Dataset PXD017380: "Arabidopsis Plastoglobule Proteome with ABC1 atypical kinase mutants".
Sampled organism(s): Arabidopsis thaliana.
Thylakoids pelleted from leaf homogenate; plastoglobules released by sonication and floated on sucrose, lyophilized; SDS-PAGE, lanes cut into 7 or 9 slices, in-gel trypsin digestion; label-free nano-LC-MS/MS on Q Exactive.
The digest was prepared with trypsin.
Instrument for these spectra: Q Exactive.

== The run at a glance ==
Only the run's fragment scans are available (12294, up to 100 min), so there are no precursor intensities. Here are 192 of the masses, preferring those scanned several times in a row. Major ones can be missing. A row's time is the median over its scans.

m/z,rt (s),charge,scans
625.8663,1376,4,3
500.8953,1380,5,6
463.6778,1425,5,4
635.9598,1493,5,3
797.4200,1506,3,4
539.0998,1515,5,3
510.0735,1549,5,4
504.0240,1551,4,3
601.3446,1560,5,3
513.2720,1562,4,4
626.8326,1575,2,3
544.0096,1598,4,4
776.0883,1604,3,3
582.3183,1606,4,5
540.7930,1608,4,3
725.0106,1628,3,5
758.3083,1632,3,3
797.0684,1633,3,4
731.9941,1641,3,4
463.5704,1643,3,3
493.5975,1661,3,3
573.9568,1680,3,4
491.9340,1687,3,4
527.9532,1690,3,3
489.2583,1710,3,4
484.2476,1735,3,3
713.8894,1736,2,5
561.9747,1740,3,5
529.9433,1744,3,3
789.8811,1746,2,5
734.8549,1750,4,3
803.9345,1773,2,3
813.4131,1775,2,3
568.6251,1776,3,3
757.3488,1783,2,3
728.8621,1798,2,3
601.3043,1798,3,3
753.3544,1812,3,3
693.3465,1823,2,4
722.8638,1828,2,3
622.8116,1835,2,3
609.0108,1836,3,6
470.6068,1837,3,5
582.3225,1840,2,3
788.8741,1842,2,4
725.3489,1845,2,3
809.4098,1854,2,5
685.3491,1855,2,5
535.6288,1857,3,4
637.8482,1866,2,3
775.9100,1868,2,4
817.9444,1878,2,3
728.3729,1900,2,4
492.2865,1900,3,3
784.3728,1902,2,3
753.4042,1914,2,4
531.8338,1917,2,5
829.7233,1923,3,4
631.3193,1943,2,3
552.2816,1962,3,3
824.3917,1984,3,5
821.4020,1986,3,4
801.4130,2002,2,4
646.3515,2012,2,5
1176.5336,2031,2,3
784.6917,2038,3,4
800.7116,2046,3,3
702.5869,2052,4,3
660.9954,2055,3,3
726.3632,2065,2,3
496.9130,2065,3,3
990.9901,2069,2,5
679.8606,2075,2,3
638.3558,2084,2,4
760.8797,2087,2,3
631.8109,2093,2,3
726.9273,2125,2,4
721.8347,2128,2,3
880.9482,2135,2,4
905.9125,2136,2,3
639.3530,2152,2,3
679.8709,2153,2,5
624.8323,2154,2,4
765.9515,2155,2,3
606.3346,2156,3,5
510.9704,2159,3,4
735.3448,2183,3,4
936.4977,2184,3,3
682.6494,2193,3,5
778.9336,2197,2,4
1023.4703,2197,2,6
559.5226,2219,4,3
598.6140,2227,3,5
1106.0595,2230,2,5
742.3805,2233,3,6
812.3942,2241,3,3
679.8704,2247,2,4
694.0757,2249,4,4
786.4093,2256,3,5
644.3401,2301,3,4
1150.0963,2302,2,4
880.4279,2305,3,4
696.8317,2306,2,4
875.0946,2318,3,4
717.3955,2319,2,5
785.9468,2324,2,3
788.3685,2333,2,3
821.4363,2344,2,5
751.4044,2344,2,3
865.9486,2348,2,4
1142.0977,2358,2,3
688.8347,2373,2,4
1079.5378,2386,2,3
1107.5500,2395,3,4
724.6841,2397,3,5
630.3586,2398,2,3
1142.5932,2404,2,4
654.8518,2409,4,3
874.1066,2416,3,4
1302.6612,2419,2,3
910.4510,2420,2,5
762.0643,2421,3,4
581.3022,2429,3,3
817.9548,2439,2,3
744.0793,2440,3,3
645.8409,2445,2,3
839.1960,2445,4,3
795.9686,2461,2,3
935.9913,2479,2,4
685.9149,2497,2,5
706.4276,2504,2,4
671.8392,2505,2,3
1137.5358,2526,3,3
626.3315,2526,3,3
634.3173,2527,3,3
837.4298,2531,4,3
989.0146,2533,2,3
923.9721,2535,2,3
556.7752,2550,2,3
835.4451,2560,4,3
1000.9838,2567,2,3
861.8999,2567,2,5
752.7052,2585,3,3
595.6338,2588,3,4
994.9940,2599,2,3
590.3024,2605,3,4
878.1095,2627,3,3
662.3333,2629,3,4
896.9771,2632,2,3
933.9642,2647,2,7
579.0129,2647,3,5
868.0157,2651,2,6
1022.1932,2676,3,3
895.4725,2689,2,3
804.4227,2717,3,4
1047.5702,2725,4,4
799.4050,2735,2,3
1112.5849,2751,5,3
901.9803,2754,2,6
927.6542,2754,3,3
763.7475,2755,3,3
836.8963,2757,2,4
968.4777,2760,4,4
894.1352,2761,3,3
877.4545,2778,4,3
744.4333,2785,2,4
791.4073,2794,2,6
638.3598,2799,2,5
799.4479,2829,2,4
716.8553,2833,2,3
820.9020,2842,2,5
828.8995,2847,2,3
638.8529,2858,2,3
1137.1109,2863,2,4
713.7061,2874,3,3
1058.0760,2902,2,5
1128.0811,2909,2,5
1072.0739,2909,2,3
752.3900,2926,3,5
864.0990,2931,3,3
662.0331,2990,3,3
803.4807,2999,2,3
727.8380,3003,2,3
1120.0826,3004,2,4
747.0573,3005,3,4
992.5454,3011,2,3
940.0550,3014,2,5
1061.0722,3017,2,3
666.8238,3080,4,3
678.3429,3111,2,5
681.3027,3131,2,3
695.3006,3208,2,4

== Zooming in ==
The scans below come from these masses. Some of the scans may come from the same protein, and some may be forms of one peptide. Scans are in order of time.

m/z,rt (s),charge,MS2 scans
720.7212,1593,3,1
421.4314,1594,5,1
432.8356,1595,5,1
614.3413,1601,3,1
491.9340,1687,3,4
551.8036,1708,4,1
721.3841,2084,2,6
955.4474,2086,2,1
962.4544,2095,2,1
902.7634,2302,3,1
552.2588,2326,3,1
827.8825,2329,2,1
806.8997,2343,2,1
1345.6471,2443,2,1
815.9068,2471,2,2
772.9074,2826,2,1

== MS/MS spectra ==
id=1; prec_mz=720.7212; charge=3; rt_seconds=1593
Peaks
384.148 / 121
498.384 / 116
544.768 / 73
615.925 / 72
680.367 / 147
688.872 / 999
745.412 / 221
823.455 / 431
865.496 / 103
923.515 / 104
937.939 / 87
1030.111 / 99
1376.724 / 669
Assignment: EGQSIGVIPEGIDKNGKPH(cam)K (prob. 0.15); or EGQSIGVIPEGIDK(cam)NGKPHK (prob. 0.10); or EGQSIGVIPEGIDKNGK(cam)PHK (prob. 0.10)
Source protein: Ferredoxin--NADP reductase, leaf isozyme 1, chloroplastic (LFNR1, Q9FKW6), if the peptide is right
Ion assignments (top candidate):
865.50  y7
1376.72  y12
688.87  y12++
745.41  y13++ +I
823.46  y15++ +GV
923.52  y17++ +SI
680.37  y12-NH3++
384.15  b4-H2O

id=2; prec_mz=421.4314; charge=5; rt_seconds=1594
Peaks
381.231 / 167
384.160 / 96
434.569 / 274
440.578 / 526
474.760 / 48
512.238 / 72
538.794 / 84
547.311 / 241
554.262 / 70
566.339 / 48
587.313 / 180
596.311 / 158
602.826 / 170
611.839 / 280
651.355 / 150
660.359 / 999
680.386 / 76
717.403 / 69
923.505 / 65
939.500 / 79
Assignment: EGQSIGVIPEGIDKNGKPHK (prob. 0.90)
Source protein: Ferredoxin--NADP reductase, leaf isozyme 1, chloroplastic (LFNR1, Q9FKW6)
Ion assignments:
381.23  y3 +PHK
566.34  y5 +GK
680.39  y6 +N
923.51  y8 +DK
547.31  y10++ +GI
611.84  y11++ +E
660.36  y12++ +P
440.58  y12+++
538.79  y10-NH3++
602.83  y11-H2O++
651.36  y12-H2O++
554.26  b6-H2O
512.24  int. PEGID

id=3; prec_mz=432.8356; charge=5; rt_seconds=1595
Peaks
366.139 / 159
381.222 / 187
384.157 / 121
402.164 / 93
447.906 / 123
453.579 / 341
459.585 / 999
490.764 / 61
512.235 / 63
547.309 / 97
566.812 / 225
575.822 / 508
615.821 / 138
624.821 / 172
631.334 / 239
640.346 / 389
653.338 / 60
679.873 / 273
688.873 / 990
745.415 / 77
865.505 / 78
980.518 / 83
Assignment: EGQSIGVIPEGIDKNGK(cam)PHK (prob. 0.20); or EGQSIGVIPEGIDK(cam)NGKPHK (prob. 0.20)
Source protein: Ferredoxin--NADP reductase, leaf isozyme 1, chloroplastic (LFNR1, Q9FKW6), if the peptide is right
Ion assignments (top candidate):
381.22  y3 +PHK
865.51  y7
980.52  y8 +D
490.76  y8++
547.31  y9++ +I
575.82  y10++ +G
640.35  y11++ +E
688.87  y12++ +P
459.59  y12+++
745.42  y13++ +I
402.16  b4
566.81  y10-H2O++
631.33  y11-H2O++
679.87  y12-H2O++
384.16  b4-H2O
653.34  b7-H2O
512.24  int. PEGID

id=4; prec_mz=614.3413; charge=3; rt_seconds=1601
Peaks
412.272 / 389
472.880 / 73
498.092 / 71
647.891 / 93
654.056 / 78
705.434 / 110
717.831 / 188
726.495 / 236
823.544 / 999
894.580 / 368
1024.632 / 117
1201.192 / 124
Assignment: AQVTTDTTEAPPVK(cam)VVK (prob. 0.35)
Source protein: Ferredoxin--NADP reductase, leaf isozyme 1, chloroplastic (LFNR1, Q9FKW6), if the peptide is right
Ion assignments:
726.50  y6
823.54  y7 +P
412.27  y7++
894.58  y8 +A

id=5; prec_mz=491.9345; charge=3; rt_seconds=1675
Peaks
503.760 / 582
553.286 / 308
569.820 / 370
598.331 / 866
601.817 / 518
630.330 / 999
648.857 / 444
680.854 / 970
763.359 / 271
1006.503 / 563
Assignment: ITGPVGK(cam)EM(ox)LMPK (prob. 0.10); or LTGPVGK(cam)EM(ox)LMPK (prob. 0.10); or ITGPVGK(cam)EMLM(ox)PK (prob. 0.10)
Source protein: Ferredoxin--NADP reductase, leaf isozyme 1, chloroplastic (LFNR1, Q9FKW6) (or a close relative), if the peptide is right
Ion assignments (top candidate):
1006.50  y8
503.76  y8++
553.29  y9++ +V
601.82  y10++ +P
630.33  y11++ +G
680.85  y12++ +T
569.82  y10-CH4SO++
598.33  y11-CH4SO++
648.86  y12-CH4SO++

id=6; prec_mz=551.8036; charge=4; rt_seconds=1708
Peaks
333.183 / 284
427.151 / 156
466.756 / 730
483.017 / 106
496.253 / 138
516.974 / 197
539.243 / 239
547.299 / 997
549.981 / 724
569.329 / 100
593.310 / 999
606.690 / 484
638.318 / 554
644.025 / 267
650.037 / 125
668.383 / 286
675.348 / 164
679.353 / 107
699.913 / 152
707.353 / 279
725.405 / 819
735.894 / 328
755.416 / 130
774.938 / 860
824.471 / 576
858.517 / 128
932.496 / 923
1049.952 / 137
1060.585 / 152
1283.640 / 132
Assignment: QEEGIVVNKFKPKNPYTGR (prob. 0.99)
Source protein: Ferredoxin--NADP reductase, leaf isozyme 1, chloroplastic (LFNR1, Q9FKW6)
Ion assignments:
333.18  y3 +TGR
496.25  y4 +Y
593.31  y5 +P
707.35  y6 +N
932.50  y8 +PK
466.76  y8++
1060.59  y9 +K
668.38  y11++ +KF
725.41  y12++ +N
774.94  y13++ +V
824.47  y14++ +V
549.98  y14+++
606.69  y16+++ +GI
427.15  b4-NH3
539.24  b5-H2O
638.32  b6-H2O
547.30  p-H2O++++

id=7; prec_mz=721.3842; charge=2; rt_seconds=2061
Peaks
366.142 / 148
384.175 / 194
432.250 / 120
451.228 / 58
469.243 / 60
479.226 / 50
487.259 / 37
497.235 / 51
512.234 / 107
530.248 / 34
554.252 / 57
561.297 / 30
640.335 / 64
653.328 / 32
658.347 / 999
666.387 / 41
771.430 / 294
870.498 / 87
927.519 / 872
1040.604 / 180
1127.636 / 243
Assignment: EGQSIGVIPEGIDK (prob. 0.99)
Source protein: Ferredoxin--NADP reductase, leaf isozyme 1, chloroplastic (LFNR1, Q9FKW6)
Ion assignments:
432.25  y4
561.30  y5 +E
658.35  y6 +P
771.43  y7 +I
870.50  y8 +V
927.52  y9 +G
1040.60  y10 +I
1127.64  y11 +S
640.34  y6-H2O
497.24  b5-H2O
653.33  b7-H2O

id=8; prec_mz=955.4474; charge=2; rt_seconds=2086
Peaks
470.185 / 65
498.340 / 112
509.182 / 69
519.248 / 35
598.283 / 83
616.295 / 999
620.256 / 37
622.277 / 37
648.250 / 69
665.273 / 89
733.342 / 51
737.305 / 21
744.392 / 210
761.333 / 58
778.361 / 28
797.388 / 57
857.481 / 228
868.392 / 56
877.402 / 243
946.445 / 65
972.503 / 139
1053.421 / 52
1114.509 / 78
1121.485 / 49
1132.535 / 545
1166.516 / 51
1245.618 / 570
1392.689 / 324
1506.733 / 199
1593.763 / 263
Assignment: GVC(cam)SNFLC(cam)DLKPGDEAK (prob. 0.99)
Source protein: Ferredoxin--NADP reductase, leaf isozyme 1, chloroplastic (LFNR1, Q9FKW6)
Ion assignments:
519.25  y5
616.30  y6 +P
744.39  y7 +K
857.48  y8 +L
972.50  y9 +D
1132.54  y10 +C(cam)
1245.62  y11 +L
1392.69  y12 +F
1506.73  y13 +N
1593.76  y14 +S
797.39  y14++
877.40  y15++ +C(cam)
665.27  b6
778.36  b7 +L
1053.42  b9 +C(cam)D
598.28  y6-H2O
868.39  y15-H2O++
648.25  b6-NH3
761.33  b7-NH3
946.45  p-H2O++
509.18  int. C(cam)SNF

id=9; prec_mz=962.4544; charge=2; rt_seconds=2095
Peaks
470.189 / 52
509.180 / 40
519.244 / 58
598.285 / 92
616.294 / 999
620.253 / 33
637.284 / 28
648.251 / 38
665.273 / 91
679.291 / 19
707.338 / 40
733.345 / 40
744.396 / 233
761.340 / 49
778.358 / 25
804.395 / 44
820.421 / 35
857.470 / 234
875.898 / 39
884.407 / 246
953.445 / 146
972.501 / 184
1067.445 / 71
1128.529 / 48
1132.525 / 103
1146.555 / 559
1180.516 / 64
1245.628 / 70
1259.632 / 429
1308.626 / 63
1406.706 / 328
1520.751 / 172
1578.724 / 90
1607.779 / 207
Relative to scan 8, the neutral mass is about 14.01 Da heavier. Shared peaks include scan 8's b6, b7, y5, y6, y7, y8 and y9. Moved by the same mass: scan 8's b9 to 1067.45, y10 to 1146.56, y11 to 1259.63, y12 to 1406.71, y13 to 1520.75.
Assignment: GVC(cam)SNFLC(pam)DLKPGDEAK (prob. 0.90)
Source protein: Ferredoxin--NADP reductase, leaf isozyme 1, chloroplastic (LFNR1, Q9FKW6)
Ion assignments:
519.24  y5
616.29  y6 +P
744.40  y7 +K
857.47  y8 +L
972.50  y9 +D
1146.56  y10 +C(pam)
1259.63  y11 +L
1406.71  y12 +F
1520.75  y13 +N
1607.78  y14 +S
804.40  y14++
884.41  y15++ +C(cam)
665.27  b6
778.36  b7 +L
1067.45  b9 +C(pam)D
1180.52  b10 +L
1308.63  b11 +K
598.29  y6-H2O
1128.53  y10-H2O
875.90  y15-NH3++
648.25  b6-NH3
761.34  b7-NH3
953.45  p-H2O++
470.19  int. PGDEA
509.18  int. C(cam)SNF

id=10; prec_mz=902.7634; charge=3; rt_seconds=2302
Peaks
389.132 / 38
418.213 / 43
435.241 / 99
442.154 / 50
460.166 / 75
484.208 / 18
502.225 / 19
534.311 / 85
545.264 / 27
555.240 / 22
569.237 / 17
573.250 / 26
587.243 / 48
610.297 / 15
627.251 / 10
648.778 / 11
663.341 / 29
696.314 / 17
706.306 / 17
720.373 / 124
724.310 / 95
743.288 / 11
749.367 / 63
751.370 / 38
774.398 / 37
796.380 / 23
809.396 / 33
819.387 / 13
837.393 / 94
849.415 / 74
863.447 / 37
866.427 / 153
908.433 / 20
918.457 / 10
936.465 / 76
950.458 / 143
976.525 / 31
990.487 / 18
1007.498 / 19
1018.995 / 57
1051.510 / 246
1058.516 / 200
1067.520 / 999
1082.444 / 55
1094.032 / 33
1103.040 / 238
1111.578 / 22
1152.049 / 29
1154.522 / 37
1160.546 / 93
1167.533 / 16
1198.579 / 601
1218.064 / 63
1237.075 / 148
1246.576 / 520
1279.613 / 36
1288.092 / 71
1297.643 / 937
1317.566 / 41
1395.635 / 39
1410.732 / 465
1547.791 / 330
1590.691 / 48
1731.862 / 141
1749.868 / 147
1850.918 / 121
Assignment: ITGDDAPGETW(ox)HIVFTTEGEVPYR (prob. 0.90)
Source protein: Ferredoxin--NADP reductase, leaf isozyme 1, chloroplastic (LFNR1, Q9FKW6)
Ion assignments:
435.24  y3 +PYR
534.31  y4 +V
663.34  y5 +E
720.37  y6 +G
849.42  y7 +E
950.46  y8 +T
1051.51  y9 +T
1198.58  y10 +F
1297.64  y11 +V
1410.73  y12 +I
1547.79  y13 +H
774.40  y13++
1749.87  y14 +W(ox)
1850.92  y15 +T
990.49  y16++ +E
1019.00  y17++ +G
1067.52  y18++ +P
1103.04  y19++ +A
1160.55  y20++ +D
1218.06  y21++ +D
1246.58  y22++ +G
573.25  b6
648.78  b12++
418.21  y3-NH3
1731.86  y14-H2O
866.43  y14-H2O++
1058.52  y18-H2O++
1094.03  y19-H2O++
1152.05  y20-NH3++
1288.09  y23-H2O++
484.21  b5-H2O
555.24  b6-H2O
696.31  b13-H2O++
819.39  b15-H2O++
389.13  int. TGDD
724.31  int. PGETW(ox)H

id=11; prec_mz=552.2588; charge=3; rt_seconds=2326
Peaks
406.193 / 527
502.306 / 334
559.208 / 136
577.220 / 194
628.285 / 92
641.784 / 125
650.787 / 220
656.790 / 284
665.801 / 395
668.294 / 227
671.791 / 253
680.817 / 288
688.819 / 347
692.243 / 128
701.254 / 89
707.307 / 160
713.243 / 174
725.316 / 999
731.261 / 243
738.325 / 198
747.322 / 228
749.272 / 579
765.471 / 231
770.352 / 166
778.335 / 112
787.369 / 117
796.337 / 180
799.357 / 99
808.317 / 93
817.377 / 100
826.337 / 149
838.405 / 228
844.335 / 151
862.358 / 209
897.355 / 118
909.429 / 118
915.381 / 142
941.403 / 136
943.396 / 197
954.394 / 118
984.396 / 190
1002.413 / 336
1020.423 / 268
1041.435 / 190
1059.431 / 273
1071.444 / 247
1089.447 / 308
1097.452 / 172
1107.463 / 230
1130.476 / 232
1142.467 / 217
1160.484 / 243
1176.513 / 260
Assignment: no reliable match

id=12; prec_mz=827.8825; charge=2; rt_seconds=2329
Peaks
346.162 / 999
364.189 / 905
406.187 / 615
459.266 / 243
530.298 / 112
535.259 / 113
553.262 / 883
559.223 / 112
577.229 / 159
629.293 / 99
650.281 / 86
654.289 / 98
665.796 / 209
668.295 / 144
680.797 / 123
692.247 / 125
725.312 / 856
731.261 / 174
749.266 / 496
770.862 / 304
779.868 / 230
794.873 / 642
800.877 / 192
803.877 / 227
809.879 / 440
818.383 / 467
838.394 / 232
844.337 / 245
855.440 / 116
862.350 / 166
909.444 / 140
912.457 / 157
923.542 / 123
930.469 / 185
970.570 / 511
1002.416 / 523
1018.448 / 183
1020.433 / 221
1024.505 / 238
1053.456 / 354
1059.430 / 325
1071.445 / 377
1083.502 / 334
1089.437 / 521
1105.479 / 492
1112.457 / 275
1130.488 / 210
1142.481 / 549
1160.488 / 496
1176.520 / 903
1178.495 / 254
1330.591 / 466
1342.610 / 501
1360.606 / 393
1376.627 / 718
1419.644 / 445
Assignment: not identified

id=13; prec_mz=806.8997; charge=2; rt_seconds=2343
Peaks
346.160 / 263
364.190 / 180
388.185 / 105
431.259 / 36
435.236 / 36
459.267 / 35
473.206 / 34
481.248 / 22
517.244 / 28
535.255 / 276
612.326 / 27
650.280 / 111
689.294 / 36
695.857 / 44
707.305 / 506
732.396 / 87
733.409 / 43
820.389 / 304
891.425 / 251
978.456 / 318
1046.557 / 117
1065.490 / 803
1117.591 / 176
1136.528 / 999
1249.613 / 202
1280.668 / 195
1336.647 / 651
Assignment: LYSIASSAIGDFGD(-h2o)SK (prob. 0.65); or LYSIASSAIGDFGDS(-h2o)K (prob. 0.20)
Source protein: Ferredoxin--NADP reductase, leaf isozyme 1, chloroplastic (LFNR1, Q9FKW6)
Ion assignments (top candidate):
388.19  y4
535.26  y5 +F
650.28  y6 +D
707.31  y7 +G
820.39  y8 +I
891.43  y9 +A
978.46  y10 +S
1065.49  y11 +S
1136.53  y12 +A
1249.61  y13 +I
1336.65  y14 +S
364.19  b3 +LYS
517.24  y5-H2O
689.29  y7-H2O
459.27  b4-H2O

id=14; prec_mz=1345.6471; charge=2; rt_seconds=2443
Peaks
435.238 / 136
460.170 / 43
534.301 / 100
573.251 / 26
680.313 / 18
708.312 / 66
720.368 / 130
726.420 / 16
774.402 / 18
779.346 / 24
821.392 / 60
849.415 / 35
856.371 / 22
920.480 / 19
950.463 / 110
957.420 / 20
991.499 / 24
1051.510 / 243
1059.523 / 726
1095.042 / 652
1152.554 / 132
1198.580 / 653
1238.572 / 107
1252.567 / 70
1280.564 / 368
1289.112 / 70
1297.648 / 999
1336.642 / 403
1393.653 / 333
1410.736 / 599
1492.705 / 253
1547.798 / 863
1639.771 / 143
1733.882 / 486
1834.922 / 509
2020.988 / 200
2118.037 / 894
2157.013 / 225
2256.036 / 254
Against scan 10, the neutral mass is about 15.99 Da lighter. Shared peaks include that scan's y7, y8, y9, y10, y11, y12, y13 and y13++. Moved by the same mass, divided by the ion's charge: scan 10's y14 to 1733.88, y15 to 1834.92, y18++ to 1059.52, y19++ to 1095.04, y20++ to 1152.55.
Assignment: ITGDDAPGETWHIVFTTEGEVPYR (prob. 0.99)
Source protein: Ferredoxin--NADP reductase, leaf isozyme 1, chloroplastic (LFNR1, Q9FKW6)
Ion assignments:
435.24  y3 +PYR
534.30  y4 +V
720.37  y6 +GE
849.42  y7 +E
950.46  y8 +T
1051.51  y9 +T
1198.58  y10 +F
1297.65  y11 +V
1410.74  y12 +I
1547.80  y13 +H
774.40  y13++
1733.88  y14 +W
1834.92  y15 +T
2020.99  y17 +GE
2118.04  y18 +P
1059.52  y18++
1095.04  y19++ +A
1152.55  y20++ +D
1238.57  y22++ +GD
1289.11  y23++ +T
573.25  b6
856.37  b9 +PGE
957.42  b10 +T
1280.56  b12 +WH
1393.65  b13 +I
1492.71  b14 +V
1639.77  b15 +F
2157.01  b20
2256.04  b21 +V
1252.57  a12
1336.64  p-H2O++
708.31  int. PGETWH

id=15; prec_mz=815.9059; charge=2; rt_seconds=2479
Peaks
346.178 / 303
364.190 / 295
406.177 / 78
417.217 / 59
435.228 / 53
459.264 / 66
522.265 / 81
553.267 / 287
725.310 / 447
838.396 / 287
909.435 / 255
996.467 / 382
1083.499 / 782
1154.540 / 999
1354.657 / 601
Assignment: LYSIASSAIGDFGDSK (prob. 0.99)
Source protein: Ferredoxin--NADP reductase, leaf isozyme 1, chloroplastic (LFNR1, Q9FKW6)
Ion assignments:
553.27  y5
725.31  y7 +GD
838.40  y8 +I
909.44  y9 +A
996.47  y10 +S
1083.50  y11 +S
1154.54  y12 +A
1354.66  y14 +SI
364.19  b3 +LYS
346.18  b3-H2O
459.26  b4-H2O
435.23  int. YSIA

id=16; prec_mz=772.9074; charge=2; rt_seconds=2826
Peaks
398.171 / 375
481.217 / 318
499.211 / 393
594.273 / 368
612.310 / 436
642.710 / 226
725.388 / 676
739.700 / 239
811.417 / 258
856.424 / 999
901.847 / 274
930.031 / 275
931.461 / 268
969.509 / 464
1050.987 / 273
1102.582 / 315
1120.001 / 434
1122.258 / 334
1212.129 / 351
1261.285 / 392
Assignment: DPNATIIMLGTGTGIA (prob. 0.90)
Source protein: Ferredoxin--NADP reductase, leaf isozyme 1, chloroplastic (LFNR1, Q9FKW6)
Ion assignments:
398.17  b4
499.21  b5 +T
612.31  b6 +I
725.39  b7 +I
856.42  b8 +M
969.51  b9 +L

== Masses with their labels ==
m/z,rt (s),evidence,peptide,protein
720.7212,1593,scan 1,EGQSIGVIPEGIDKNGKPH(cam)K (only a guess),"LFNR1, if the peptide is right"
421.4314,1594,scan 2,EGQSIGVIPEGIDKNGKPHK,LFNR1
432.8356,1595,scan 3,EGQSIGVIPEGIDKNGK(cam)PHK (only a guess),"LFNR1, if the peptide is right"
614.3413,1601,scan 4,AQVTTDTTEAPPVK(cam)VVK (only a guess),"LFNR1, if the peptide is right"
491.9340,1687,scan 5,ITGPVGK(cam)EM(ox)LMPK (only a guess),"LFNR1 (or a close relative), if the peptide is right"
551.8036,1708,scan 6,QEEGIVVNKFKPKNPYTGR,LFNR1
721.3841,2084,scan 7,EGQSIGVIPEGIDK,LFNR1
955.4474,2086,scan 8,GVC(cam)SNFLC(cam)DLKPGDEAK,LFNR1
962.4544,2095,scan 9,GVC(cam)SNFLC(pam)DLKPGDEAK,LFNR1
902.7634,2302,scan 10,ITGDDAPGETW(ox)HIVFTTEGEVPYR,LFNR1
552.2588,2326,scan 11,not assigned,-
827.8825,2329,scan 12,not assigned,-
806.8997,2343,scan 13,LYSIASSAIGDFGD(-h2o)SK (site uncertain),LFNR1
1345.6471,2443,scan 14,ITGDDAPGETWHIVFTTEGEVPYR,LFNR1
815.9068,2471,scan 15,LYSIASSAIGDFGDSK,LFNR1
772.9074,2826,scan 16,DPNATIIMLGTGTGIA,LFNR1

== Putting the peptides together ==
- Scans 2, 6, 7, 8, 9, 10, 13, 14, 15 and 16: 7 peptides of Ferredoxin--NADP reductase, leaf isozyme 1, chloroplastic (LFNR1, Q9FKW6). These scans cover residues 69-87, 94-137, 140-155, 176-192 and 206-221 of its 360 residues. Scans 1, 3, 4 and 5 may belong here too.